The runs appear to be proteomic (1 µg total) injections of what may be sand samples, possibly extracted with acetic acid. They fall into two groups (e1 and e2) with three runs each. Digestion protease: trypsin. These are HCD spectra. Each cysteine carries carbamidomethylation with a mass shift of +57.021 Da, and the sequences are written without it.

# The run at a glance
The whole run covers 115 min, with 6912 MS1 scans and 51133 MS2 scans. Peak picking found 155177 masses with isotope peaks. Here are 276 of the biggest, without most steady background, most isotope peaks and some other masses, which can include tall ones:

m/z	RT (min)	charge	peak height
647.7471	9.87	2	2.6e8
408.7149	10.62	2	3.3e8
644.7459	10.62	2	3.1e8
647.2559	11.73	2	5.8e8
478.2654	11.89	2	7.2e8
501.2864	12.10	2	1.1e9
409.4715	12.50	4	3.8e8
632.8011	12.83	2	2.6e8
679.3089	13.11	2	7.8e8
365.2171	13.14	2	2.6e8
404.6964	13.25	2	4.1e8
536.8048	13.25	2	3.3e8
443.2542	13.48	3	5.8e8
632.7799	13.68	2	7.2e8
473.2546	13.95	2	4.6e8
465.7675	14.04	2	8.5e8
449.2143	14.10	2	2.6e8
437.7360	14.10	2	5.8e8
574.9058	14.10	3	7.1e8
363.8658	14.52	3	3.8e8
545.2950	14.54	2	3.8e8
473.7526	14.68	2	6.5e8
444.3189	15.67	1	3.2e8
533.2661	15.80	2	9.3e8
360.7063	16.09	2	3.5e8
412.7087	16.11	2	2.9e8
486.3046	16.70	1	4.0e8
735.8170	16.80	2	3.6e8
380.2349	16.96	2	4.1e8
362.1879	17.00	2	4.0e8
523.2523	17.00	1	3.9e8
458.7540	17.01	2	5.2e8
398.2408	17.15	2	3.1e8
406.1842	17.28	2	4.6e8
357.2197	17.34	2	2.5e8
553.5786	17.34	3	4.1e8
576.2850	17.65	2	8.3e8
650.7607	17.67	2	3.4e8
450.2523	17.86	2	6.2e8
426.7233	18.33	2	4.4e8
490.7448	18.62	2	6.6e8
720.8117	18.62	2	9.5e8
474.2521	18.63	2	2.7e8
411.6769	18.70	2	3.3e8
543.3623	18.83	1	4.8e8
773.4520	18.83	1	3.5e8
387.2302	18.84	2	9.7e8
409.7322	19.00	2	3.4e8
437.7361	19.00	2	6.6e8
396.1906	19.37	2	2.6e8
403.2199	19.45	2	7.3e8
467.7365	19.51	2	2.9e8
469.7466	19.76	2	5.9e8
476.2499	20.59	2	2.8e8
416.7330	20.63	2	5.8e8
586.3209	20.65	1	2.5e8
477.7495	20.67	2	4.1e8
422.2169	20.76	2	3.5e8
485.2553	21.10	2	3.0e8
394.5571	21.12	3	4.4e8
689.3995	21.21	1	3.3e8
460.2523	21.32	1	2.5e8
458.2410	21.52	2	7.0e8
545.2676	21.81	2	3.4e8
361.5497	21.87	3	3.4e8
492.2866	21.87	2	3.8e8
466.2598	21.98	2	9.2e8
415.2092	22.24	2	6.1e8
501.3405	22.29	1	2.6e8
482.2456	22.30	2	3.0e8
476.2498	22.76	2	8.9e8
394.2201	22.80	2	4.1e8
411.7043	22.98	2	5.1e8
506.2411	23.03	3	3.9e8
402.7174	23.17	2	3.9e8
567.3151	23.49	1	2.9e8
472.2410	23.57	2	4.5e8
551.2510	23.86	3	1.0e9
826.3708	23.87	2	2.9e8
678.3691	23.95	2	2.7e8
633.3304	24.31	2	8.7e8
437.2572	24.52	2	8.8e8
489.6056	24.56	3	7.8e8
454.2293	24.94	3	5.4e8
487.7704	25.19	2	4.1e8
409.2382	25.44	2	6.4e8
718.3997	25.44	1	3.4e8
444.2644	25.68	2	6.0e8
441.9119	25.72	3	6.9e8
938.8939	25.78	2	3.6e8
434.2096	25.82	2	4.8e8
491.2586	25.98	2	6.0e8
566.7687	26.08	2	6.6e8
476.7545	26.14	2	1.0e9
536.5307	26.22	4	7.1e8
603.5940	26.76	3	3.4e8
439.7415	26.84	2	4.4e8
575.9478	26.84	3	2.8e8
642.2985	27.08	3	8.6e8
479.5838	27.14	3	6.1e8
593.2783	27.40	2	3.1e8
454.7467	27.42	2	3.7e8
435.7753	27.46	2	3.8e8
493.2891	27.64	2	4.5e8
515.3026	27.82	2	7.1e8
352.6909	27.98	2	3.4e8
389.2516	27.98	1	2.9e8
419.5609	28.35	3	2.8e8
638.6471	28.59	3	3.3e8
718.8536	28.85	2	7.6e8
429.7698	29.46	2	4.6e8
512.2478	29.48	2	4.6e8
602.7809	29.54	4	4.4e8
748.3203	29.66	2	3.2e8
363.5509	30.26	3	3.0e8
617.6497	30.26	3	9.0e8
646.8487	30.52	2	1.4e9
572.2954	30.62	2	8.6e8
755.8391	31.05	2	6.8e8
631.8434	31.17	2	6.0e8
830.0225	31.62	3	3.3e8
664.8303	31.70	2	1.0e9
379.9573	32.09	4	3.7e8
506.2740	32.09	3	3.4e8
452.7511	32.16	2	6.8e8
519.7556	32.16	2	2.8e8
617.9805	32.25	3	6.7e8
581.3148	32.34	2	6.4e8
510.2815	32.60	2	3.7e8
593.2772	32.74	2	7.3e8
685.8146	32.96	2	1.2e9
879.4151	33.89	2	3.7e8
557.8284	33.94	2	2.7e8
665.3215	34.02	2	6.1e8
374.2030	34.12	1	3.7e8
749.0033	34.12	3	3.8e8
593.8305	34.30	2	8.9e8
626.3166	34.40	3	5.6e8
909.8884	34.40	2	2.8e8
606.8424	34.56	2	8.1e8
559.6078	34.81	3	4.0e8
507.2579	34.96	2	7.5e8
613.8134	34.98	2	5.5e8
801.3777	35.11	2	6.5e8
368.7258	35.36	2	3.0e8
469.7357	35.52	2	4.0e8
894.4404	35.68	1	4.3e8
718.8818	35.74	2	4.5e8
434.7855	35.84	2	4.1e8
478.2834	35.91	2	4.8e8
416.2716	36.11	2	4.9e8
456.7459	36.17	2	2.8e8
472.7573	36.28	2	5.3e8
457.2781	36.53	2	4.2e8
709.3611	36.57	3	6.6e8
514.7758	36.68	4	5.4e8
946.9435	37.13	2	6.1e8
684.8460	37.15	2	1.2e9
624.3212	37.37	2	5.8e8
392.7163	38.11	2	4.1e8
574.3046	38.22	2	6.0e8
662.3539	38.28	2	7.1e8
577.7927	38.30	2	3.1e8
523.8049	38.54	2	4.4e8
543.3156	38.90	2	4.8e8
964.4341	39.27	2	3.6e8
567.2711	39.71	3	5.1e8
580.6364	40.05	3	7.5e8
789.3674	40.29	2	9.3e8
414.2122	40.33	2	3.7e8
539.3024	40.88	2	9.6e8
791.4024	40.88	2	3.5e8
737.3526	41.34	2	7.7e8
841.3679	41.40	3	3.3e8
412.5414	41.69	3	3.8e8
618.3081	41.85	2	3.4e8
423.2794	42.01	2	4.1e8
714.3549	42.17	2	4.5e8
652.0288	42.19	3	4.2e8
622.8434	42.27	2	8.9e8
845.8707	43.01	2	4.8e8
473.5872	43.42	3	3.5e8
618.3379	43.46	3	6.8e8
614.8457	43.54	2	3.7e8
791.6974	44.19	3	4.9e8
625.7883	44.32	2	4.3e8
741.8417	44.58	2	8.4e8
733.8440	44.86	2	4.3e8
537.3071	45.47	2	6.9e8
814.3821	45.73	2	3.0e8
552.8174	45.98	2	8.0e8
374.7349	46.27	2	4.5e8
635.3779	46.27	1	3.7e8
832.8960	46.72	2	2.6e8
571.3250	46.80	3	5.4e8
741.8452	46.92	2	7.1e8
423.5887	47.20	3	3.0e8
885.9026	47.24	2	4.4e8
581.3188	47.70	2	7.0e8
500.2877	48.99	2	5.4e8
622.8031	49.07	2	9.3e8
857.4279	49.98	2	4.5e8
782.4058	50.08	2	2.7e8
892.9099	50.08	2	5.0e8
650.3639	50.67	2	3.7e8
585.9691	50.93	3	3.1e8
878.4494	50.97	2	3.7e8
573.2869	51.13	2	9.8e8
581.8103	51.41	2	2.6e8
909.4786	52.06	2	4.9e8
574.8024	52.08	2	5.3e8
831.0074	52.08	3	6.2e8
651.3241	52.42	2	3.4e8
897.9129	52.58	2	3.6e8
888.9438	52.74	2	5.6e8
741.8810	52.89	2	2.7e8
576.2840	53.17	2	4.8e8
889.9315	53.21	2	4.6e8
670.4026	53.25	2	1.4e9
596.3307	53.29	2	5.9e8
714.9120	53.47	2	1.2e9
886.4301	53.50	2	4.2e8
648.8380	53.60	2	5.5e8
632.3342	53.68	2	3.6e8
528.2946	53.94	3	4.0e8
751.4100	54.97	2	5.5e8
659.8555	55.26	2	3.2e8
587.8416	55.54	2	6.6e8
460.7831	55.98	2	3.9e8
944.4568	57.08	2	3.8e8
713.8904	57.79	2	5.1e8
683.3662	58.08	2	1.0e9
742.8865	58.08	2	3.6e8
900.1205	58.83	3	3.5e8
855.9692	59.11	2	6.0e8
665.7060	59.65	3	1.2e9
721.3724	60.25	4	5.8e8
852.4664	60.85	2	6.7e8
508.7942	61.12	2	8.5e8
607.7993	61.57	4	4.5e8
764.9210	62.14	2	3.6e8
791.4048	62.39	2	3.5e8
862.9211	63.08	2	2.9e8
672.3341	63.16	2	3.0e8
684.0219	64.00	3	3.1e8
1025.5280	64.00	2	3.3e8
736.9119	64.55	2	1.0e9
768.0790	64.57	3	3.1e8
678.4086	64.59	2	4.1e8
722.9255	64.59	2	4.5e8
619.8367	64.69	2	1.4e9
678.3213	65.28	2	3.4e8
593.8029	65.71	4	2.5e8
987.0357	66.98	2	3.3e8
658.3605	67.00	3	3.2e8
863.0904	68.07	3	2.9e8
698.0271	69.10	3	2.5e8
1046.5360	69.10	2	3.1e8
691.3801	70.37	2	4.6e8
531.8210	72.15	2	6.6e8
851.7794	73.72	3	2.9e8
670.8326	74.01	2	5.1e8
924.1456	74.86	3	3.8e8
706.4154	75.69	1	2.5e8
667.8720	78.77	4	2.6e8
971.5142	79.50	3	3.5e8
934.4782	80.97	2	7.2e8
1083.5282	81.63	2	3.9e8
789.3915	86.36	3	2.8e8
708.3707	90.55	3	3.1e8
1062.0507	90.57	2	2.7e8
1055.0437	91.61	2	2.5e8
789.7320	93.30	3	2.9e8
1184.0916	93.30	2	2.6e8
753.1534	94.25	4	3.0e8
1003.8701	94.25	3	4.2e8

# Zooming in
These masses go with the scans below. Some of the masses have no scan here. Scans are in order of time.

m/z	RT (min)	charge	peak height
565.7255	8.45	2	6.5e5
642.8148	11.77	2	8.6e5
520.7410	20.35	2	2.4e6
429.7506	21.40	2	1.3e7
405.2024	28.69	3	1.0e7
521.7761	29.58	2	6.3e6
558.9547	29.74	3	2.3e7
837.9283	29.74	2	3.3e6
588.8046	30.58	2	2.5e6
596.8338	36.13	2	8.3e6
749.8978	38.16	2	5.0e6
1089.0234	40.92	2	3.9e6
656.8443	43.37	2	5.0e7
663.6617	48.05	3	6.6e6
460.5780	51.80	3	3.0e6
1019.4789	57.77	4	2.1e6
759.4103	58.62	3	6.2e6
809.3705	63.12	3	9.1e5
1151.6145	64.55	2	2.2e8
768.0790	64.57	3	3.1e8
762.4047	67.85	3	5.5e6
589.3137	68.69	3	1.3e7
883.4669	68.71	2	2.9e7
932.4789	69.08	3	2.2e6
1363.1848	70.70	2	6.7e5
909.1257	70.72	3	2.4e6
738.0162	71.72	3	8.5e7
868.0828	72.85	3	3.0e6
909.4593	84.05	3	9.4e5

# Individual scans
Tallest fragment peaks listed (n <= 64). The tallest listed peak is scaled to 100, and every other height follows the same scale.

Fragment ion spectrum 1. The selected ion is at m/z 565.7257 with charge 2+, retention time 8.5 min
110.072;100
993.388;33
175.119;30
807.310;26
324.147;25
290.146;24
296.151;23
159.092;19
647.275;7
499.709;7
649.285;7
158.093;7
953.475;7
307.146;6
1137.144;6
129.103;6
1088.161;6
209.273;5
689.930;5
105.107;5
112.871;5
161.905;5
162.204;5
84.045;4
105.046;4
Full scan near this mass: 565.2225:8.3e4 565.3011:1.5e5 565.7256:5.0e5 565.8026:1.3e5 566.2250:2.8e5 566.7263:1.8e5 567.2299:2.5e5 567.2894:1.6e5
Peaks accounted for: 175.119 (y1 +R); 290.146 (y2 +D); 647.275 (y5 +NQD); 807.310 (y6 +C); 993.388 (y7 +W); 324.147 (b2 +HW); 158.093 (y1-NH3); 296.151 (a2); 84.045 (immonium Q-NH3); 110.072 (immonium H); 159.092 (immonium W)
Hits:
- HWCNQDDR	secure, 99%

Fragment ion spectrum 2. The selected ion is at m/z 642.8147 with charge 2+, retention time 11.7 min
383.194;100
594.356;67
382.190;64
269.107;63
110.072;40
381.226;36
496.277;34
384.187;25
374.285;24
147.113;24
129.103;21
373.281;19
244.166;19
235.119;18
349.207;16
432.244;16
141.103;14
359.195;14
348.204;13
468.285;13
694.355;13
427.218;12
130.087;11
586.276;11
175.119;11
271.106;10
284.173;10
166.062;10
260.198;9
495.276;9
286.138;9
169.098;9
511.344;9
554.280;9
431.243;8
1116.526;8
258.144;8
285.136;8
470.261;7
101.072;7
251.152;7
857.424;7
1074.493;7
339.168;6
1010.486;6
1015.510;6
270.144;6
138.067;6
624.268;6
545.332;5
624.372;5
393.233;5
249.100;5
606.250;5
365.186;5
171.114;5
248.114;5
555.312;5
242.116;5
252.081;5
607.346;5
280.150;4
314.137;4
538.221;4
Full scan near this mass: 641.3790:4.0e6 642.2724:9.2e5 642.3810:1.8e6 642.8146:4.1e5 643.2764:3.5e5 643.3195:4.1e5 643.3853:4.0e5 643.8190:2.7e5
Peaks accounted for: 147.113 (y1 +K); 284.173 (y2 +H); 381.226 (y3 +P); 694.355 (y6 +PTD); 857.424 (y7 +Y); 1116.526 (y10 +TGT); 169.098 (b2 +AP); 270.144 (b3 +T); 129.103 (y1-H2O); 130.087 (y1-NH3); 339.168 (y6-NH3²⁺); 141.103 (a2); 110.072 (immonium H)
Hits:
- APTGTYPTDPHK	secure, 99%

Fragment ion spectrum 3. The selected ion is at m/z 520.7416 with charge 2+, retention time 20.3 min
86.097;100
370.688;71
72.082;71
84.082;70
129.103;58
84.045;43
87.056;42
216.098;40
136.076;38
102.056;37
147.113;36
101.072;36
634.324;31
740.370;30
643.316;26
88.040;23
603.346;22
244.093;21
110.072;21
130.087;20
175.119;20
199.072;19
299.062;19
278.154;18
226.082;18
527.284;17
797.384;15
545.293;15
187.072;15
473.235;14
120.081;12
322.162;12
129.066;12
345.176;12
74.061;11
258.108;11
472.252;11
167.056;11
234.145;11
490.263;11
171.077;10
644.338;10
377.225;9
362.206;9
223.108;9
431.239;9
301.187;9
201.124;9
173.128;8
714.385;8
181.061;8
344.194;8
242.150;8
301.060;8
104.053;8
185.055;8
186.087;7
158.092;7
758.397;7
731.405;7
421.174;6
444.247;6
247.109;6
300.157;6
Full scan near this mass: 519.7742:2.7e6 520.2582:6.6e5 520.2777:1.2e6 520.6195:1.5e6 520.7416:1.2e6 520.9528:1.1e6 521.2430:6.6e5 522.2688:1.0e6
Peaks accounted for: 147.113 (y1 +K); 278.154 (y2 +M); 377.225 (y3 +V); 634.324 (y6 +GAE); 797.384 (y7 +Y); 244.093 (b2 +NE); 129.103 (y1-H2O); 130.087 (y1-NH3); 226.082 (b2-H2O); 87.056 (a1); 216.098 (a2); 258.108 (internal GAE); 300.157 (internal AEV); 421.174 (internal EYGA); 72.082 (immonium V); 84.045 (immonium E-H2O); 84.082 (immonium K-NH3); 102.056 (immonium E); 104.053 (immonium M); 136.076 (immonium Y)
Hits:
- NEYGAEVMK	secure, 99%
Looks chimeric with: KSEVTVNAQLQQSK (3+), giving 234.145 (y2); 345.176 (b3); 362.206 (y3); 444.247 (b4); 490.263 (y4); 545.293 (b5); 603.346 (y5); 731.405 (y6)

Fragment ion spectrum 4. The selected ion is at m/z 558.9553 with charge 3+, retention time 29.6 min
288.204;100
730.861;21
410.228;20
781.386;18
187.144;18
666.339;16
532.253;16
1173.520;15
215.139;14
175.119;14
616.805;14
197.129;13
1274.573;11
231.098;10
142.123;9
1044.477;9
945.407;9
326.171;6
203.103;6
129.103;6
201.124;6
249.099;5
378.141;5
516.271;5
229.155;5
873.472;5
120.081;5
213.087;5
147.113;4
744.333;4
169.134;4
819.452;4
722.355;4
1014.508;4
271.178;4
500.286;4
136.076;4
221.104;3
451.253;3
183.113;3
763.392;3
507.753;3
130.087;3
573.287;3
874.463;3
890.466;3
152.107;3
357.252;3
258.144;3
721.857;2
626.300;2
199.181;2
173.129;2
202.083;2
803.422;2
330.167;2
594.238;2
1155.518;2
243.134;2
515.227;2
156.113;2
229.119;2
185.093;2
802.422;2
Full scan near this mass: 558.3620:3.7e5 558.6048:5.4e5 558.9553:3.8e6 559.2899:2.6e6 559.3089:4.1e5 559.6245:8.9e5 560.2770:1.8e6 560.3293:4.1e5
Peaks accounted for: 175.119 (y1 +R); 288.204 (y2 +I); 500.286 (y4 +PD); 819.452 (y6 +YR); 410.228 (y6²⁺); 516.271 (y8²⁺ +PD); 573.287 (y9²⁺ +N); 616.805 (y10²⁺ +S); 666.339 (y11²⁺ +V); 730.861 (y12²⁺ +E); 781.386 (y13²⁺ +T); 215.139 (b2 +IT); 271.178 (y2-NH3); 802.422 (y6-NH3); 1014.508 (y8-NH3); 507.753 (y8-NH3²⁺); 721.857 (y12-H2O²⁺); 197.129 (b2-H2O); 326.171 (b3-H2O); 187.144 (a2); 185.093 (internal PD-CO); 201.124 (internal EV-CO); 202.083 (internal SN); 203.103 (internal TE-CO); 213.087 (internal PD); 229.119 (internal EV); 231.098 (internal TE); 330.167 (internal TEV); 532.253 (internal PDYR); 744.333 (internal PDYRPD); 136.076 (immonium Y); 722.355 (y12-H2O²⁺ isotope)
Hits:
- ITEVSNPDYRPDIR	secure, 99%

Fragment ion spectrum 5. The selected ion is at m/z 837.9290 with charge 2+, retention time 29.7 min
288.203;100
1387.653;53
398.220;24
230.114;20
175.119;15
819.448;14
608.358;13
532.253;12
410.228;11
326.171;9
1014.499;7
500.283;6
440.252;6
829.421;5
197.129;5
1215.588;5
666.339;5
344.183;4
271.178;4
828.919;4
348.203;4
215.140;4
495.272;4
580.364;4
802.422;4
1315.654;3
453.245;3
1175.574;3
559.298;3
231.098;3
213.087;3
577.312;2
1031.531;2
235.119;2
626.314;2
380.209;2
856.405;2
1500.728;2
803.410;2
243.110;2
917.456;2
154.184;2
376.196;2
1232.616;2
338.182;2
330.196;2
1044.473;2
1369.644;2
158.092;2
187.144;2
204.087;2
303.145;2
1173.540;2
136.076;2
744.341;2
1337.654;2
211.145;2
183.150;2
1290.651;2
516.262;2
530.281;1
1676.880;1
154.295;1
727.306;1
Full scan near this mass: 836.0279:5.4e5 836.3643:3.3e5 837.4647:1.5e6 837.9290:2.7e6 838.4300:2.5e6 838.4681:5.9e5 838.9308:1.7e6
Same neutral mass as scan 4, in a different charge state and at about the same time. The peaks in common include that scan's b2, y1, y2, y4, y6, y8²⁺ and y11²⁺.
Peaks accounted for: 175.119 (y1 +R); 288.203 (y2 +I); 500.283 (y4 +PD); 819.448 (y6 +YR); 1031.531 (y8 +PD); 516.262 (y8²⁺); 1232.616 (y10 +SN); 666.339 (y11²⁺ +V); 215.140 (b2 +IT); 344.183 (b3 +E); 530.281 (b5 +VS); 856.405 (b8 +NPD); 1175.574 (b10 +YR); 1387.653 (b12 +PD); 1500.728 (b13 +I); 158.092 (y1-NH3); 271.178 (y2-NH3); 802.422 (y6-NH3); 917.456 (y7-NH3); 1014.499 (y8-NH3); 1215.588 (y10-NH3); 197.129 (b2-H2O); 326.171 (b3-H2O); 626.314 (b6-H2O); 1369.644 (b12-H2O); 187.144 (a2); 828.919 (precursor-H2O²⁺); 829.421 (precursor-NH3²⁺); 213.087 (internal PD); 231.098 (internal TE); 532.253 (internal PDYR); 136.076 (immonium Y)
Hits:
- ITEVSNPDYRPDIR	secure, 99%

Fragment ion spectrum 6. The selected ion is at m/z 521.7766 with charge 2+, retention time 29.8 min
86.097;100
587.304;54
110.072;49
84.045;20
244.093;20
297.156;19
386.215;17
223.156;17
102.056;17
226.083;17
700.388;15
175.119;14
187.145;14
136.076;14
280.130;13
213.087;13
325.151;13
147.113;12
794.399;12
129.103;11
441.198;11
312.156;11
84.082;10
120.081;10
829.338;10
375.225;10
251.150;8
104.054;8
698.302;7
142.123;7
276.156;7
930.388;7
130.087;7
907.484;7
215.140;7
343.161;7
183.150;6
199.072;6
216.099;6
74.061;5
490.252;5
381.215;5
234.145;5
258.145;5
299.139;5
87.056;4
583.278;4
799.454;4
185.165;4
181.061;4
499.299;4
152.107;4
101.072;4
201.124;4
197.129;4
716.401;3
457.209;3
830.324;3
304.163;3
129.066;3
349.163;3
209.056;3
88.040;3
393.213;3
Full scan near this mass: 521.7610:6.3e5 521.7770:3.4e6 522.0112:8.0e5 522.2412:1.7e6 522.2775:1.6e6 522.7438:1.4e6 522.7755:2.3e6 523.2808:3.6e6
Peaks accounted for: 147.113 (y1 +K); 276.156 (y2 +E); 375.225 (y3 +V); 490.252 (y4 +D); 587.304 (y5 +P); 700.388 (y6 +L); 799.454 (y7 +V); 244.093 (b2 +EN); 343.161 (b3 +V); 129.103 (y1-H2O); 130.087 (y1-NH3); 258.145 (y2-H2O); 226.083 (b2-H2O); 325.151 (b3-H2O); 102.056 (a1); 216.099 (a2); 213.087 (internal PD); 312.156 (internal PDV); 441.198 (internal PDVE); 84.045 (immonium E-H2O); 84.082 (immonium K-NH3); 86.097 (immonium L/I); 87.056 (immonium N); 88.040 (immonium D)
Hits:
- ENVLPDVEK	secure, 99%
Looks chimeric with: LTMDSDFSK (2+), giving 215.140 (b2); 234.145 (y2); 381.215 (y3); 698.302 (y6); 829.338 (y7); 930.388 (y8)

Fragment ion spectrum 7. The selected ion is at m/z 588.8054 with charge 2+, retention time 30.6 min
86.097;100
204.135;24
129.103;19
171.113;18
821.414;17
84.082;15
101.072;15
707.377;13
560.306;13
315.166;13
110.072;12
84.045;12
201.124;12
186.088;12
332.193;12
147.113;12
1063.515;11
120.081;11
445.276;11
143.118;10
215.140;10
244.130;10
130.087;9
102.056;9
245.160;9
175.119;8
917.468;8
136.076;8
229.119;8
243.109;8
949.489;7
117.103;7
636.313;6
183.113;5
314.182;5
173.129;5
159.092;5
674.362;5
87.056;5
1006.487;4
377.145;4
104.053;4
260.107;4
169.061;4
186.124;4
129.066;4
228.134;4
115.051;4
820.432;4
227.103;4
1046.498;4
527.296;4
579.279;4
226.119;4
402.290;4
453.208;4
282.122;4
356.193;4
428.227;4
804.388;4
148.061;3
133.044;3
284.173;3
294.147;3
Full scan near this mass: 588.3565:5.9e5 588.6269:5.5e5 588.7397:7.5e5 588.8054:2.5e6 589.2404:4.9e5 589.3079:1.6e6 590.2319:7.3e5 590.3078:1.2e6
Peaks accounted for: 147.113 (y1 +K); 204.135 (y2 +G); 332.193 (y3 +Q); 445.276 (y4 +L); 560.306 (y5 +D); 707.377 (y6 +F); 821.414 (y7 +N); 949.489 (y8 +Q); 1006.487 (y9 +G); 1063.515 (y10 +G); 171.113 (b2 +LG); 228.134 (b3 +G); 356.193 (b4 +Q); 129.103 (y1-H2O); 130.087 (y1-NH3); 186.124 (y2-H2O); 314.182 (y3-H2O); 315.166 (y3-NH3); 804.388 (y7-NH3); 1046.498 (y10-NH3); 453.208 (b5-NH3); 143.118 (a2); 115.051 (internal GG); 186.088 (internal GQ); 201.124 (internal DL-CO); 229.119 (internal DL); 243.109 (internal QN); 377.145 (internal NFD); 84.045 (immonium Q-NH3); 84.082 (immonium K-NH3); 86.097 (immonium L/I); 87.056 (immonium N); 101.072 (immonium Q); 120.081 (immonium F)
Hits:
- LGGQNFDLQGK	secure, 99%

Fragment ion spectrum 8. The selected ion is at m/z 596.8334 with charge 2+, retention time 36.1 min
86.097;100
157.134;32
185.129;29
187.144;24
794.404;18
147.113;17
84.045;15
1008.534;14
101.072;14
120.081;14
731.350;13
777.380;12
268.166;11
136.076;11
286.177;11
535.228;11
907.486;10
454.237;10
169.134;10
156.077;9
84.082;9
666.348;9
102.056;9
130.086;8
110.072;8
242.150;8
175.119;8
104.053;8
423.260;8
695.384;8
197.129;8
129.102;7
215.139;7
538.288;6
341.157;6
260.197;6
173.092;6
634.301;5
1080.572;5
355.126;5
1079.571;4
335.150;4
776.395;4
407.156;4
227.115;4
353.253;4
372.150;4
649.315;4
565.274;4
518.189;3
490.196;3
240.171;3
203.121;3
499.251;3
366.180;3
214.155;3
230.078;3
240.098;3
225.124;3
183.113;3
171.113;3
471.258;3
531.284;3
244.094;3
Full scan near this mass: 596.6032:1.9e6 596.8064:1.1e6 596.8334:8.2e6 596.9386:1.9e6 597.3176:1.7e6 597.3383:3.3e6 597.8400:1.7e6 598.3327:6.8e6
Peaks accounted for: 147.113 (y1 +K); 260.197 (y2 +I); 423.260 (y3 +Y); 538.288 (y4 +D); 666.348 (y5 +Q); 794.404 (y6 +Q); 907.486 (y7 +L); 1008.534 (y8 +T); 1079.571 (y9 +A); 185.129 (b2 +LA); 286.177 (b3 +T); 129.102 (y1-H2O); 130.086 (y1-NH3); 649.315 (y5-NH3); 776.395 (y6-H2O); 777.380 (y6-NH3); 531.284 (y9-H2O²⁺); 268.166 (b3-H2O); 157.134 (a2); 173.092 (internal AT); 187.144 (internal TL-CO); 197.129 (internal TL-H2O); 214.155 (internal LQ-CO); 215.139 (internal TL); 242.150 (internal LQ); 244.094 (internal QD); 372.150 (internal QQD); 407.156 (internal QDY); 471.258 (internal TLQQ); 84.045 (immonium Q-NH3); 84.082 (immonium K-NH3); 86.097 (immonium L/I); 101.072 (immonium Q); 136.076 (immonium Y); 1080.572 (y9 isotope)
Hits:
- LATLQQDYIK	secure, 99%

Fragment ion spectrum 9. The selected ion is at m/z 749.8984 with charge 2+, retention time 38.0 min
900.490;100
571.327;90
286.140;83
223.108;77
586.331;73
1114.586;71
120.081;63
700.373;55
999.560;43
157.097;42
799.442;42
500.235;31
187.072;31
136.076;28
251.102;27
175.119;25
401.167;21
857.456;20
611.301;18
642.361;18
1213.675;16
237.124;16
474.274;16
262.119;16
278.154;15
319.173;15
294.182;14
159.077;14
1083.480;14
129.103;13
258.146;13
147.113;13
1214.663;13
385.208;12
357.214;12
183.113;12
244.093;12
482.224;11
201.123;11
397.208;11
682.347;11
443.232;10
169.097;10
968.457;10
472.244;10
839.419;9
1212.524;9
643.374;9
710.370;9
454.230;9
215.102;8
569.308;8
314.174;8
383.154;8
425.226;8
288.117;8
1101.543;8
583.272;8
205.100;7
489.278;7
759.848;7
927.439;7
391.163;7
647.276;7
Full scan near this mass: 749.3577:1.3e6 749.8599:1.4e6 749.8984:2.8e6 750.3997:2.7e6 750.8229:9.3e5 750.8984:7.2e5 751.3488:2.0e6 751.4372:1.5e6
Peaks accounted for: 175.119 (y1 +R); 319.173 (y3 +SG); 489.278 (y5 +GL); 586.331 (y6 +P); 700.373 (y7 +N); 799.442 (y8 +V); 900.490 (y9 +T); 999.560 (y10 +V); 1114.586 (y11 +D); 157.097 (b2 +VG); 286.140 (b3 +E); 385.208 (b4 +V); 500.235 (b5 +D); 569.308 (y6-NH3); 482.224 (b5-H2O); 682.347 (b7-H2O); 129.103 (a2); 258.146 (a3); 357.214 (a4); 472.244 (a5); 183.113 (internal VT-H2O); 187.072 (internal GE); 201.123 (internal VT); 215.102 (internal VD); 314.174 (internal VDV); 401.167 (internal GEVD)
Hits:
- VGEVDVTVNPGLSGR	secure, 99%
Looks chimeric with: TGEEDEEVMFSAR (2+), giving 159.077 (b2); 288.117 (b3); 611.301 (y5); 710.370 (y6); 968.457 (y8); 1083.480 (y9); 1212.524 (y10)

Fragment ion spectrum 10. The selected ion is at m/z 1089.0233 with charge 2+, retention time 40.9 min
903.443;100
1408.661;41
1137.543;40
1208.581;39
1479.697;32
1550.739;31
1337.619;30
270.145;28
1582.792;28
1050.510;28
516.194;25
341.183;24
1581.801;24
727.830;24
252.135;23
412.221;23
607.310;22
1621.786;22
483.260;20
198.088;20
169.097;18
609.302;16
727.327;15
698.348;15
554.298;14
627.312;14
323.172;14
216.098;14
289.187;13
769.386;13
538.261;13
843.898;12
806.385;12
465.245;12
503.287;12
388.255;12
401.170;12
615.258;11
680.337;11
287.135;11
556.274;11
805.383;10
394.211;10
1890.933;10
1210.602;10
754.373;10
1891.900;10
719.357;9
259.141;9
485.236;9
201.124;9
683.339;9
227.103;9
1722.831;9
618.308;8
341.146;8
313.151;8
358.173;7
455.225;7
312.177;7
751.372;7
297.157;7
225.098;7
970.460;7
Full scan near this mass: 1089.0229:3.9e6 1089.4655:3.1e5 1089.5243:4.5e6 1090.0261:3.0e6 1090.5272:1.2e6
Peaks accounted for: 289.187 (y3 +AAK); 388.255 (y4 +V); 503.287 (y5 +D); 618.308 (y6 +D); 719.357 (y7 +T); 806.385 (y8 +S); 903.443 (y9 +P); 1050.510 (y10 +F); 1137.543 (y11 +S); 1208.581 (y12 +A); 1337.619 (y13 +E); 1408.661 (y14 +A); 1479.697 (y15 +A); 1550.739 (y16 +A); 1621.786 (y17 +A); 1722.831 (y18 +T); 216.098 (b3 +ASG); 287.135 (b4 +A); 455.225 (b6 +PA); 556.274 (b7 +T); 627.312 (b8 +A); 698.348 (b9 +A); 769.386 (b10 +A); 201.124 (y2-NH3); 198.088 (b3-H2O); 538.261 (b7-H2O); 609.302 (b8-H2O); 680.337 (b9-H2O); 751.372 (b10-H2O); 259.141 (a4); 169.097 (internal AP); 252.135 (internal PAT-H2O); 270.145 (internal PAT); 297.157 (internal GAPA); 313.151 (internal SGAP); 341.183 (internal APAT); 401.170 (internal PSTD); 412.221 (internal PATAA); 483.260 (internal PATAAA); 516.194 (internal PSTDD)
Hits:
- ASGAPATAAAAEASFPSTDDVAAK	secure, 99%

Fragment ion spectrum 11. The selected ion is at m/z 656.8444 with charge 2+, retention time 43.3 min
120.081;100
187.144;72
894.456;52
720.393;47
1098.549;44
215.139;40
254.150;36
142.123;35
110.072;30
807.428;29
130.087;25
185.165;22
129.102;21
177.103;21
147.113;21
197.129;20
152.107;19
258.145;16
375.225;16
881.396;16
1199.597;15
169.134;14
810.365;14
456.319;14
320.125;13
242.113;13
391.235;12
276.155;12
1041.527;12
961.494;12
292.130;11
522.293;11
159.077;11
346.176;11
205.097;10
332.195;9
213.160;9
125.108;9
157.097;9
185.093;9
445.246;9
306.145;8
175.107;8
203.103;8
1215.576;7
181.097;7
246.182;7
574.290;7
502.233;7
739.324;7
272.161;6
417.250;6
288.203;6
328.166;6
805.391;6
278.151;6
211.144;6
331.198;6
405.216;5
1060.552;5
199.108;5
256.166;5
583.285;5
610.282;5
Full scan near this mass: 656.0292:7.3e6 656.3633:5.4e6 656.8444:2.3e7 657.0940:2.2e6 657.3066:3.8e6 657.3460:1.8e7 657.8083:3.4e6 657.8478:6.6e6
Peaks accounted for: 147.113 (y1 +K); 276.155 (y2 +E); 375.225 (y3 +V); 522.293 (y4 +F); 720.393 (y6 +PT); 807.428 (y7 +S); 894.456 (y8 +S); 1041.527 (y9 +F); 1098.549 (y10 +G); 1199.597 (y11 +T); 215.139 (b2 +LT); 272.161 (b3 +G); 129.102 (y1-H2O); 130.087 (y1-NH3); 258.145 (y2-H2O); 197.129 (b2-H2O); 254.150 (b3-H2O); 187.144 (a2); 157.097 (internal SP-CO); 159.077 (internal TG); 177.103 (internal GF-CO); 181.097 (internal PT-H2O); 185.093 (internal SP); 199.108 (internal PT); 205.097 (internal GF); 292.130 (internal GFS); 306.145 (internal TGF); 328.166 (internal PTF-H2O); 346.176 (internal PTF); 445.246 (internal PTFV); 574.290 (internal PTFVE); 120.081 (immonium F)
Hits:
- LTGFSSPTFVEK	secure, 99%

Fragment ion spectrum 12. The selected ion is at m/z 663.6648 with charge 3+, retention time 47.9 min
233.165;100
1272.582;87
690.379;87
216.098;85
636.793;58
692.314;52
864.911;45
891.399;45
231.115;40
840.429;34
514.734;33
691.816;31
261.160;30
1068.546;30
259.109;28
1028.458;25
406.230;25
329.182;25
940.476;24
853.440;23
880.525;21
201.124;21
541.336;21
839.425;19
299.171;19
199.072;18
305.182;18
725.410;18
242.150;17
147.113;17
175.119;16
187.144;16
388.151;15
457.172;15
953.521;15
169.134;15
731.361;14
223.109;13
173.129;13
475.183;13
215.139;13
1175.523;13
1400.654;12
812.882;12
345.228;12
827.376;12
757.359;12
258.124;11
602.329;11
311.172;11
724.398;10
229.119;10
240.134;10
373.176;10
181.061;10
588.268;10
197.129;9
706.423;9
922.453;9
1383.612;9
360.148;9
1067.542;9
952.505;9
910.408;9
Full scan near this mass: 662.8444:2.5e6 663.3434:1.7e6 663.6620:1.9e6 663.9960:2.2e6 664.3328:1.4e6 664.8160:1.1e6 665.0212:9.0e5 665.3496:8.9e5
Peaks accounted for: 175.119 (y1 +R); 345.228 (y3 +LG); 602.329 (y5 +QE); 891.399 (y7 +CE); 1028.458 (y8 +H); 514.734 (y8²⁺); 1175.523 (y9 +F); 588.268 (y9²⁺); 1272.582 (y10 +P); 636.793 (y10²⁺); 757.359 (y12²⁺ +IQ); 864.911 (y14²⁺ +SQ); 261.160 (b2 +FL); 1383.612 (y11-NH3); 691.816 (y11-H2O²⁺); 692.314 (y11-NH3²⁺); 812.882 (y13-NH3²⁺); 233.165 (a2); 173.129 (internal LS-CO); 201.124 (internal LS); 216.098 (internal SQ); 242.150 (internal QI); 311.172 (internal LSQ-H2O); 329.182 (internal LSQ)
Hits:
- FLSQIQPFHCEQELGR	secure, 99%
Looks chimeric with: GSIDIDYTLATR (2+), giving 724.398 (y6); 839.425 (y7); 952.505 (y8); 1067.542 (y9)

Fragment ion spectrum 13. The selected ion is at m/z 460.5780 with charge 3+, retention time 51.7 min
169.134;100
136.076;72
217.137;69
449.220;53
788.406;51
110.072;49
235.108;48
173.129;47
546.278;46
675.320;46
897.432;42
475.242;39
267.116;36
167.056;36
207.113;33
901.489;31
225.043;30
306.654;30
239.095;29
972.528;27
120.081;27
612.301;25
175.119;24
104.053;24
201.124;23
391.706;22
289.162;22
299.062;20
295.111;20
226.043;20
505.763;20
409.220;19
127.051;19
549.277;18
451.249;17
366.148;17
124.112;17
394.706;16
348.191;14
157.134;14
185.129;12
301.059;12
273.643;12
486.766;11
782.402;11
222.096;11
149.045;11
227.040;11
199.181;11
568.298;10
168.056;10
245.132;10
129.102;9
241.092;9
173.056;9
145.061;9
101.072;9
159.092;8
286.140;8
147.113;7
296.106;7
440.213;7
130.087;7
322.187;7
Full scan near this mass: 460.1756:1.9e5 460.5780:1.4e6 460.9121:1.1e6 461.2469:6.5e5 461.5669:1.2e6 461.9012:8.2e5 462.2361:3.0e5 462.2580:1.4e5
Peaks accounted for: 175.119 (y1 +R); 322.187 (y2 +F); 409.220 (y3 +S); 546.278 (y4 +H); 273.643 (y4²⁺); 675.320 (y5 +E); 788.406 (y6 +L); 394.706 (y6²⁺); 901.489 (y7 +L); 451.249 (y7²⁺); 972.528 (y8 +A); 486.766 (y8²⁺); 568.298 (y9²⁺ +Y); 245.132 (b2 +IM); 217.137 (a2); 348.191 (internal YAL); 366.148 (internal MYA); 104.053 (immonium M); 110.072 (immonium H); 120.081 (immonium F); 136.076 (immonium Y)
Hits:
- IMYALLEHSFR	secure, 99%

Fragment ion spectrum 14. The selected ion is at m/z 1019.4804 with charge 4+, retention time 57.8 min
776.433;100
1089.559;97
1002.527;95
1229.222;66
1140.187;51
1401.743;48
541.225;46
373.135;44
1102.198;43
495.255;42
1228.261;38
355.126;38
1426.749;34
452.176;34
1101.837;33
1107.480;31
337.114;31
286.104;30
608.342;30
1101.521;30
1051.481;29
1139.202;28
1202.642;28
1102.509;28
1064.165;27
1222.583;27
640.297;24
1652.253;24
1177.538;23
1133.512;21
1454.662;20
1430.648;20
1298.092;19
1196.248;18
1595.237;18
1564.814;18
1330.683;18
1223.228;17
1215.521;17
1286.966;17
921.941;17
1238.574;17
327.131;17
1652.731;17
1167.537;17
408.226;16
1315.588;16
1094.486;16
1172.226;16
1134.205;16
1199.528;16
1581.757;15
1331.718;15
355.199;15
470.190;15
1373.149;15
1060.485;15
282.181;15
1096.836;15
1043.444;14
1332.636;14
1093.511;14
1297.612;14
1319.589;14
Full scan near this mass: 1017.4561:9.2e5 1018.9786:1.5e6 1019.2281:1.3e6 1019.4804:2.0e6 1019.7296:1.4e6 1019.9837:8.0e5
Peaks accounted for: 408.226 (y3 +NFK); 495.255 (y4 +S); 608.342 (y5 +L); 776.433 (y7 +PA); 1002.527 (y9 +PE); 1089.559 (y10 +S); 1202.642 (y11 +I); 1330.683 (y12 +Q); 1401.743 (y13 +A); 1564.814 (y14 +Y); 1101.521 (y20²⁺); 1373.149 (y24²⁺); 1430.648 (y25²⁺ +D); 1595.237 (y28²⁺ +SIE); 1652.253 (y29²⁺ +N); 1101.837 (y29³⁺); 1196.248 (y32³⁺ +AVI); 1238.574 (y22-NH3²⁺); 286.104 (b3-H2O); 373.135 (b4-H2O); 470.190 (b5-H2O); 541.225 (b6-H2O); 640.297 (b7-H2O); 282.181 (internal PAL); 355.199 (internal SPAV)
Hits:
- ESSSPAVINSIEDHDQYVGNDN[+0.9840]HYAQISPEPALSNFK via the M+1 peak	outside chance, 30%
- ESSSPAVINSIEDHDQYVGN[+0.9840]DNHYAQISPEPALSNFK via the M+1 peak	outside chance, 30%
- ESSSPAVINSIEDHDQYVGNDNHYAQISPEPALSNFK via the M+2 peak	outside chance, 20%
The extra dalton could be deamidation or an isotope peak.

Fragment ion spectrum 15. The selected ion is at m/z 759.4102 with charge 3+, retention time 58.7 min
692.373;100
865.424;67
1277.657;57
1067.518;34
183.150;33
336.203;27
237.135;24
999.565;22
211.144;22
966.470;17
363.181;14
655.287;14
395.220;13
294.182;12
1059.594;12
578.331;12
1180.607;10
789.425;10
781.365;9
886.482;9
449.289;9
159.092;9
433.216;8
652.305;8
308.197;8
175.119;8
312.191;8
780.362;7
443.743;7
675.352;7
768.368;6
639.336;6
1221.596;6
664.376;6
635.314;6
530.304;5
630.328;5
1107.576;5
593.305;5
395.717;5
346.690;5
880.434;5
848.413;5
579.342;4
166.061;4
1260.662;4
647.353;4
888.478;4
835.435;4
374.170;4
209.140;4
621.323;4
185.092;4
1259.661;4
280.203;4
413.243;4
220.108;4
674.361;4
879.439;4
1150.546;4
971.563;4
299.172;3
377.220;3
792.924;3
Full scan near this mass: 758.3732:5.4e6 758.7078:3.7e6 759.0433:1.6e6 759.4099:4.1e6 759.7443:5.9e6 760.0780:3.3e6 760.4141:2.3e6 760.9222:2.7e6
Peaks accounted for: 175.119 (y1 +R); 363.181 (y3 +GM); 655.287 (y5 +YE); 768.368 (y6 +I); 865.424 (y7 +P); 433.216 (y7²⁺); 966.470 (y8 +T); 1067.518 (y9 +T); 1180.607 (y10 +L); 1277.657 (y11 +P); 639.336 (y11²⁺); 792.924 (y14²⁺ +PPI); 237.135 (b2 +VH); 336.203 (b3 +V); 449.289 (b4 +I); 578.331 (b5 +E); 692.373 (b6 +N); 346.690 (b6²⁺); 789.425 (b7 +P); 395.220 (b7²⁺); 886.482 (b8 +P); 443.743 (b8²⁺); 999.565 (b9 +I); 1259.661 (y11-H2O); 630.328 (y11-H2O²⁺); 674.361 (b6-H2O); 675.352 (b6-NH3); 209.140 (a2); 664.376 (a6); 971.563 (a9); 183.150 (internal PI-CO); 211.144 (internal PI); 294.182 (internal PLT-H2O); 308.197 (internal PPI); 312.191 (internal PLT); 413.243 (internal PLTT); 1260.662 (y11-H2O isotope)
Hits:
- VHVIENPPIPLTTPIYEGMR	secure, 99%

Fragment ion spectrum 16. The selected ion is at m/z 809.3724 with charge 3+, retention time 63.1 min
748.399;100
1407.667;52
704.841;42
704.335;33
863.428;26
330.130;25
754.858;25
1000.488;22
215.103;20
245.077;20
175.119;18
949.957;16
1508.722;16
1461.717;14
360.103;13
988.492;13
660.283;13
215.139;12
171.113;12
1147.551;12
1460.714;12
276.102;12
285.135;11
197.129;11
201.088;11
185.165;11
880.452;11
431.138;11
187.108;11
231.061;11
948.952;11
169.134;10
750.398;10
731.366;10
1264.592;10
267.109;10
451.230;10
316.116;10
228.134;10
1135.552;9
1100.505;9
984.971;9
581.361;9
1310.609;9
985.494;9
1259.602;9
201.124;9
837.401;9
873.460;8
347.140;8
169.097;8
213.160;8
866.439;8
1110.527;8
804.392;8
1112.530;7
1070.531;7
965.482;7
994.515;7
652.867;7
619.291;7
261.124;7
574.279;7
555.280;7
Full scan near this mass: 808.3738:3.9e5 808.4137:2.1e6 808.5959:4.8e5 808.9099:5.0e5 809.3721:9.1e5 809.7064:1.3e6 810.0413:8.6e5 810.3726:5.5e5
Peaks accounted for: 175.119 (y1 +R); 451.230 (y3 +FE); 748.399 (y6 +PTV); 863.428 (y7 +D); 1000.488 (y8 +H); 1147.551 (y9 +F); 574.279 (y9²⁺); 1310.609 (y10 +Y); 1407.667 (y11 +P); 704.335 (y11²⁺); 1508.722 (y12 +T); 754.858 (y12²⁺); 948.952 (y16²⁺); 215.103 (b2 +VD); 330.130 (b3 +D); 731.366 (y6-NH3); 187.108 (a2); 197.129 (internal IT-H2O); 201.088 (internal EA); 201.124 (internal TV); 215.139 (internal IT); 231.061 (internal DD); 245.077 (internal DE); 261.124 (internal PY); 276.102 (internal SGM); 285.135 (internal FH); 316.116 (internal DEA); 347.140 (internal ASGM); 360.103 (internal DDE); 704.841 (y11²⁺ isotope)
Hits:
- VDDEASGMITPYFHDPTVFER	secure, 99%

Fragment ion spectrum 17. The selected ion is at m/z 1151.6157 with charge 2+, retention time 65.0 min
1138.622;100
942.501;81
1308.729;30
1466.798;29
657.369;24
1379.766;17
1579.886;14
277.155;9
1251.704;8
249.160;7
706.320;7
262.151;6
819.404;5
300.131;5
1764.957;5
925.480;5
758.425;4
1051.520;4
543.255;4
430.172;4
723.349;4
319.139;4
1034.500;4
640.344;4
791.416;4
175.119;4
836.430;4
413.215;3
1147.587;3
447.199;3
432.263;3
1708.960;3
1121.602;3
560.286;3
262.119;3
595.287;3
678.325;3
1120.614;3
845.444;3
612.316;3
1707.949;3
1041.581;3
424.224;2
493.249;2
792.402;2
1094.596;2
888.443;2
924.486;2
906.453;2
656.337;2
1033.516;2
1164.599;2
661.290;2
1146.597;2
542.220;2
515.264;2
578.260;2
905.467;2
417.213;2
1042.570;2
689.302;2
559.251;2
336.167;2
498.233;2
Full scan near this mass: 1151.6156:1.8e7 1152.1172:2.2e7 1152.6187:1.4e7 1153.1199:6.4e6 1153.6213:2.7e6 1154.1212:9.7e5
Peaks accounted for: 175.119 (y1 +R); 262.151 (y2 +S); 657.369 (y6); 758.425 (y7 +T); 845.444 (y8 +S); 942.501 (y9 +P); 1041.581 (y10 +V); 1138.622 (y11 +P); 1251.704 (y12 +L); 1308.729 (y13 +G); 1379.766 (y14 +A); 1466.798 (y15 +S); 1579.886 (y16 +L); 1707.949 (y17 +Q); 1764.957 (y18 +G); 277.155 (b2 +YL); 424.224 (b3 +F); 595.287 (b5 +NG); 723.349 (b6 +Q); 836.430 (b7 +L); 1051.520 (b10 +SAG); 1164.599 (b11 +L); 640.344 (y6-NH3); 924.486 (y9-H2O); 925.480 (y9-NH3); 1120.614 (y11-H2O); 1121.602 (y11-NH3); 578.260 (b5-NH3); 706.320 (b6-NH3); 819.404 (b7-NH3); 1033.516 (b10-H2O); 1034.500 (b10-NH3); 1146.597 (b11-H2O); 1147.587 (b11-NH3); 249.160 (a2); 262.119 (internal FN); 300.131 (internal NGQ); 319.139 (internal FNG); 413.215 (internal NGQL); 447.199 (internal FNGQ); 1708.960 (y17 isotope)
Hits:
- YLFNGQLSAGLPVPSTPQGISR	secure, 99%

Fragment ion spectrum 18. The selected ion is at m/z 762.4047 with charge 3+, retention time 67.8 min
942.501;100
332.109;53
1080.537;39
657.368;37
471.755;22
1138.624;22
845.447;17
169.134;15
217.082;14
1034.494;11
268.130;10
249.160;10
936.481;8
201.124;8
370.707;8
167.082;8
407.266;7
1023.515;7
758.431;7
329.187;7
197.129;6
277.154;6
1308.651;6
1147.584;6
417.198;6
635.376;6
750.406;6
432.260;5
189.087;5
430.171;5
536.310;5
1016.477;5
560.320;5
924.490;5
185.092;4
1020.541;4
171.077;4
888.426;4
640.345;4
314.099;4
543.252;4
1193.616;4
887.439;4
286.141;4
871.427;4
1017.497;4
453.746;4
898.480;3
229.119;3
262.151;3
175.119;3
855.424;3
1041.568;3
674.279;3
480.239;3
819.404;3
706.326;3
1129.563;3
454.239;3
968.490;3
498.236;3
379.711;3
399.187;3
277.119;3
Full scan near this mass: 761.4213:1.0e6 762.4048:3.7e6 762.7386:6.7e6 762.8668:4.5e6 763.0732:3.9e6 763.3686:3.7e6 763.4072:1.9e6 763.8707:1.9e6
Compared with scan 17, this peptide measures about 17.02 Da lighter. Recurring here: that scan's b2, y1, y2, y6, y8, y9, y10 and y11. Moved by the same mass: scan 17's b6 to 706.326, b7 to 819.404, b10 to 1034.494, b11 to 1147.584.
Peaks accounted for: 175.119 (y1 +R); 262.151 (y2 +S); 432.260 (y4 +GI); 560.320 (y5 +Q); 657.368 (y6 +P); 329.187 (y6²⁺); 379.711 (y7²⁺ +T); 845.447 (y8 +S); 942.501 (y9 +P); 471.755 (y9²⁺); 1041.568 (y10 +V); 1138.624 (y11 +P); 277.154 (b2 +YL); 706.326 (b6); 819.404 (b7 +L); 1034.494 (b10 +SAG); 1147.584 (b11 +L); 640.345 (y6-NH3); 370.707 (y7-H2O²⁺); 924.490 (y9-H2O); 888.426 (b8-H2O); 1016.477 (b10-H2O); 1129.563 (b11-H2O); 249.160 (a2); 167.082 (internal PS-H2O); 169.134 (internal PV-CO); 171.077 (internal ST-H2O); 185.092 (internal PS); 189.087 (internal ST); 197.129 (internal PV); 201.124 (internal LS); 268.130 (internal PST-H2O); 286.141 (internal PST); 407.266 (internal LPVP); 430.171 (internal FN[-17.0265]GQ)
Hits:
- YLFN[-17.0265]GQLSAGLPVPSTPQGISR	uncertain, 55%
- YLFNGQ[-17.0265]LSAGLPVPSTPQGISR	outside chance, 20%
Too few site-determining ions to place the modification firmly.

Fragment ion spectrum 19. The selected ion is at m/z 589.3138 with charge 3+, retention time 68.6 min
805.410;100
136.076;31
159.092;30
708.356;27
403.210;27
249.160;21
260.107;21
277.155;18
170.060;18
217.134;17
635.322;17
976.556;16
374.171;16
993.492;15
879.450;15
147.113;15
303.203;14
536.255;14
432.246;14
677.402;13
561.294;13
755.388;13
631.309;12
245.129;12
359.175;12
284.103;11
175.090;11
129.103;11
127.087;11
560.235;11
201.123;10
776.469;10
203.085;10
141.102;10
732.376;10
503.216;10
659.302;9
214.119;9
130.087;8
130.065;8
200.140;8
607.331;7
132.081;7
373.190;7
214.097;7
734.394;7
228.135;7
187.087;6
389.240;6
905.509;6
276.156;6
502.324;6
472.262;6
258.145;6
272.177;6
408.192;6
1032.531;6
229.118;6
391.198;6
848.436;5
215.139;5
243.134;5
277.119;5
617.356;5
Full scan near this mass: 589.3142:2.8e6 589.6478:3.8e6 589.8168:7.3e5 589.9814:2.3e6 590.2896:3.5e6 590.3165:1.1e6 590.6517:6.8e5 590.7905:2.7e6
Peaks accounted for: 147.113 (y1 +K); 303.203 (y3 +GV); 432.246 (y4 +E); 561.294 (y5 +E); 708.356 (y6 +F); 805.410 (y7 +P); 403.210 (y7²⁺); 1032.531 (y9 +NI); 277.155 (b2 +YL); 408.192 (b3 +M); 536.255 (b4 +Q); 635.322 (b5 +V); 734.394 (b6 +V); 848.436 (b7 +N); 129.103 (y1-H2O); 130.087 (y1-NH3); 607.331 (y11-NH3²⁺); 249.160 (a2); 200.140 (internal QV-CO); 214.119 (internal VN); 217.134 (internal PF-CO); 228.135 (internal QV); 245.129 (internal PF); 260.107 (internal MQ); 277.119 (internal FE); 359.175 (internal MQV); 373.190 (internal LMQ); 374.171 (internal PFE); 472.262 (internal LMQV); 503.216 (internal PFEE); 560.235 (internal PFEEG); 659.302 (internal PFEEGV); 136.076 (immonium Y)
Hits:
- YLMQVVNIPFEEGVK	secure, 99%
Looks chimeric with: WNFDDLLEK (2+), giving 276.156 (y2); 389.240 (y3); 502.324 (y4); 617.356 (y5); 732.376 (y6); 879.450 (y7); 993.492 (y8)

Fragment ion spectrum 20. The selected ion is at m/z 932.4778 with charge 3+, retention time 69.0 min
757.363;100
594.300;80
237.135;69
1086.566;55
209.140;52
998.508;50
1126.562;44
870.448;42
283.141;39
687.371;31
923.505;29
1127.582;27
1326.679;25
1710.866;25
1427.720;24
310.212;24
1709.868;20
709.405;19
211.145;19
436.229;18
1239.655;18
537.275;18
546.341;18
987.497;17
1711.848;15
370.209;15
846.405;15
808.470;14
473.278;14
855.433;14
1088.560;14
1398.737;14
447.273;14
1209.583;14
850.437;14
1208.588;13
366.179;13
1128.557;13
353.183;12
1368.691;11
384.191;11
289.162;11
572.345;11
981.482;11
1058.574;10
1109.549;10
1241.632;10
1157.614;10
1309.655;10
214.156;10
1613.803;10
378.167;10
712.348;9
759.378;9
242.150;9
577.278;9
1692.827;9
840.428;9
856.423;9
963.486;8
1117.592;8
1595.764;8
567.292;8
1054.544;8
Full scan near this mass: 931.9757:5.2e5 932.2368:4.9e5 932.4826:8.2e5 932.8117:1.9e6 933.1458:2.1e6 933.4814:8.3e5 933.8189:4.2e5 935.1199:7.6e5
Peaks accounted for: 289.162 (y2 +NR); 436.229 (y3 +F); 537.275 (y4 +T); 594.300 (y5 +G); 757.363 (y6 +Y); 870.448 (y7 +I); 998.508 (y8 +Q); 1126.562 (y9 +Q); 1239.655 (y10 +L); 1326.679 (y11 +S); 1427.720 (y12 +T); 1709.868 (y15 +PGQ); 855.433 (y15²⁺); 237.135 (b2 +HV); 447.273 (b4 +PI); 546.341 (b5 +V); 709.405 (b6 +Y); 808.470 (b7 +V); 923.505 (b8 +D); 1086.566 (b9 +Y); 1368.691 (b12 +PGQ); 963.486 (b17²⁺); 577.278 (y5-NH3); 981.482 (y8-NH3); 1109.549 (y9-NH3); 1309.655 (y11-NH3); 1595.764 (y14-NH3); 1692.827 (y15-NH3); 209.140 (a2); 1058.574 (a9); 211.145 (internal PI); 214.156 (internal LQ-CO); 242.150 (internal LQ); 283.141 (internal PGQ); 310.212 (internal VPI); 370.209 (internal LQQ); 378.167 (internal YVD); 384.191 (internal PGQT); 473.278 (internal PIVY); 572.345 (internal PIVYV); 687.371 (internal PIVYVD); 1710.866 (y15 isotope)
Hits:
- HVPIVYVDYPGQTSLQQIYGTFNR	secure, 99%

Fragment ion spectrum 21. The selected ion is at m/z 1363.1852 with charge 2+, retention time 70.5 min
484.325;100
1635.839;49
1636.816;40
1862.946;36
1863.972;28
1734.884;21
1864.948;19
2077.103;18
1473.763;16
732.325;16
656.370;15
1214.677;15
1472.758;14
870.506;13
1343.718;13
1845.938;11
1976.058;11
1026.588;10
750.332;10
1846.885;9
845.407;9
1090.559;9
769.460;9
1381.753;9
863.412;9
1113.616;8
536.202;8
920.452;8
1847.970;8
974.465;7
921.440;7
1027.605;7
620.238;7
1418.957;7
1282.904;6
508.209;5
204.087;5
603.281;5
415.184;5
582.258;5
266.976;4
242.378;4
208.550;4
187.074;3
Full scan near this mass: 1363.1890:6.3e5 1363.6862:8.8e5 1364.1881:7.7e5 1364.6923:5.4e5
Peaks accounted for: 484.325 (y4); 656.370 (y6 +GD); 769.460 (y7 +I); 870.506 (y8 +T); 1026.588 (y10 +GV); 1113.616 (y11 +S); 1214.677 (y12 +T); 1343.718 (y13 +E); 1472.758 (y14 +E); 1635.839 (y15 +Y); 1734.884 (y16 +V); 1862.946 (y17 +Q); 1976.058 (y18 +I); 2077.103 (y19 +T); 415.184 (b4); 750.332 (b7 +YAT); 863.412 (b8 +I); 1090.559 (b10 +QV); 1845.938 (y17-NH3); 732.325 (b7-H2O); 845.407 (b8-H2O); 974.465 (b9-NH3); 1473.763 (y14 isotope)
Hits:
- LEGDYATIQVYEETSGVTIGDPVLR	secure, 99%

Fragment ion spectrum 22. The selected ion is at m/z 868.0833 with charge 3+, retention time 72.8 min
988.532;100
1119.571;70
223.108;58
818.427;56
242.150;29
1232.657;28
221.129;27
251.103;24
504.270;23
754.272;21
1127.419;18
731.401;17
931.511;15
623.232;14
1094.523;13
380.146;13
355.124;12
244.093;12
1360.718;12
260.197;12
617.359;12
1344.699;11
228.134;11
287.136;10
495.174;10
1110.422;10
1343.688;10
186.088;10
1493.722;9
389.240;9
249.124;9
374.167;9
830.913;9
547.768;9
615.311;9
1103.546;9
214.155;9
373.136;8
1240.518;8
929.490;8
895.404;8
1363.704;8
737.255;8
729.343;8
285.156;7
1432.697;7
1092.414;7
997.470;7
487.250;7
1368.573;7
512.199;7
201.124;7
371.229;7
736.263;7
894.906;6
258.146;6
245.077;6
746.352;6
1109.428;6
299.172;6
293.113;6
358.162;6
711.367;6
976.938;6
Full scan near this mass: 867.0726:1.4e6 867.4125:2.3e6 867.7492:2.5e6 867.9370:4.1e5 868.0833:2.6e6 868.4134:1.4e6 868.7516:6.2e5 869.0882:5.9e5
Peaks accounted for: 260.197 (y2 +LK); 389.240 (y3 +E); 504.270 (y4 +D); 731.401 (y6 +NL); 818.427 (y7 +S); 931.511 (y8 +L); 988.532 (y9 +G); 1119.571 (y10 +M); 1232.657 (y11 +I); 1360.718 (y12 +Q); 251.103 (b2 +SY); 380.146 (b3 +E); 495.174 (b4 +D); 623.232 (b5 +Q); 754.272 (b6 +M); 1240.518 (b11); 1368.573 (b12 +Q); 371.229 (y3-H2O); 1343.688 (y12-NH3); 736.263 (b6-H2O); 1109.428 (b10-H2O); 223.108 (a2); 186.088 (internal GQ); 201.124 (internal LS); 214.155 (internal QI-CO); 228.134 (internal NL); 242.150 (internal QI); 244.093 (internal DQ); 245.077 (internal ED); 258.146 (internal GLS); 287.136 (internal TGQ); 293.113 (internal YE); 299.172 (internal GQI); 355.124 (internal EDQ-H2O); 358.162 (internal LDE); 373.136 (internal EDQ); 374.167 (internal STGQ); 1344.699 (y12-NH3 isotope)
Hits:
- SYEDQMSTGQIQIMGLSNLDELK via the M+2 peak	secure, 99%

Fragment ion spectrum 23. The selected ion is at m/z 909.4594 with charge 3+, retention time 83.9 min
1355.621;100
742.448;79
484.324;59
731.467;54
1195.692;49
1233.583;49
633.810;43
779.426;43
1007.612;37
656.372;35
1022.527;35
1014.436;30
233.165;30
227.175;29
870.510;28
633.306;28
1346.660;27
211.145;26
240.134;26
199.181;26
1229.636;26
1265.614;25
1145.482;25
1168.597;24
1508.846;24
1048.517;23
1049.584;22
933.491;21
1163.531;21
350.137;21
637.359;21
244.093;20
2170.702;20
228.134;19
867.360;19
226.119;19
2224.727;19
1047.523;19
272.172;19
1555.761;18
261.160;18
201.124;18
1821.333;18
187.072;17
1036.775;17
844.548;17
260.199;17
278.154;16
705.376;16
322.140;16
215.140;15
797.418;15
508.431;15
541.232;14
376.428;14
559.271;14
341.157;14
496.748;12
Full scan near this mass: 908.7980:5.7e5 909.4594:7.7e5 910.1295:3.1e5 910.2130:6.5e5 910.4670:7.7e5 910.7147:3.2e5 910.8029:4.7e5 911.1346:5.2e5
Peaks accounted for: 278.154 (y2 +MK); 1047.523 (y10); 1233.583 (y12 +AD); 1346.660 (y13 +I); 1022.527 (b10); 1265.614 (b12 +NE); 633.306 (b12²⁺); 933.491 (b9-H2O); 633.810 (b12²⁺ isotope); 1048.517 (y10 isotope)
Hits:
- SALEHVNSLANELIADGGANVEELMK via the M+2 peak	uncertain, 60%

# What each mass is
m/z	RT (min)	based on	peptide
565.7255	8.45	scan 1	HWCNQDDR
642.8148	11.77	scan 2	APTGTYPTDPHK
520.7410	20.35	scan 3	NEYGAEVMK
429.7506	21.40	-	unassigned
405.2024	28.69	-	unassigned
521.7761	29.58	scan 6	ENVLPDVEK
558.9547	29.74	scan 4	ITEVSNPDYRPDIR
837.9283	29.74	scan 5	ITEVSNPDYRPDIR
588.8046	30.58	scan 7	LGGQNFDLQGK
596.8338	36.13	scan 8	LATLQQDYIK
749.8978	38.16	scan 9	VGEVDVTVNPGLSGR
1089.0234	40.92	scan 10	ASGAPATAAAAEASFPSTDDVAAK
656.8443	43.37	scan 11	LTGFSSPTFVEK
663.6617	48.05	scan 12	FLSQIQPFHCEQELGR
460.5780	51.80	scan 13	IMYALLEHSFR
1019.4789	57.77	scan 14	ESSSPAVINSIEDHDQYVGNDN[+0.9840]HYAQISPEPALSNFK via the M+1 peak (uncertain)
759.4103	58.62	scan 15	VHVIENPPIPLTTPIYEGMR
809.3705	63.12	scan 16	VDDEASGMITPYFHDPTVFER
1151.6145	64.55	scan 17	YLFNGQLSAGLPVPSTPQGISR
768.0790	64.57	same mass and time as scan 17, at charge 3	YLFNGQLSAGLPVPSTPQGISR
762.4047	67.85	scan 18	YLFN[-17.0265]GQLSAGLPVPSTPQGISR (uncertain)
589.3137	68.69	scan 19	YLMQVVNIPFEEGVK
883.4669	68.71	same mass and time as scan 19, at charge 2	YLMQVVNIPFEEGVK
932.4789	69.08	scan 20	HVPIVYVDYPGQTSLQQIYGTFNR
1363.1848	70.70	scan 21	LEGDYATIQVYEETSGVTIGDPVLR
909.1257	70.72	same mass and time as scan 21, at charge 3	LEGDYATIQVYEETSGVTIGDPVLR
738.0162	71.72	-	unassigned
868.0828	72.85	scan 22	SYEDQMSTGQIQIMGLSNLDELK via the M+2 peak
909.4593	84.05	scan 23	SALEHVNSLANELIADGGANVEELMK via the M+2 peak (uncertain)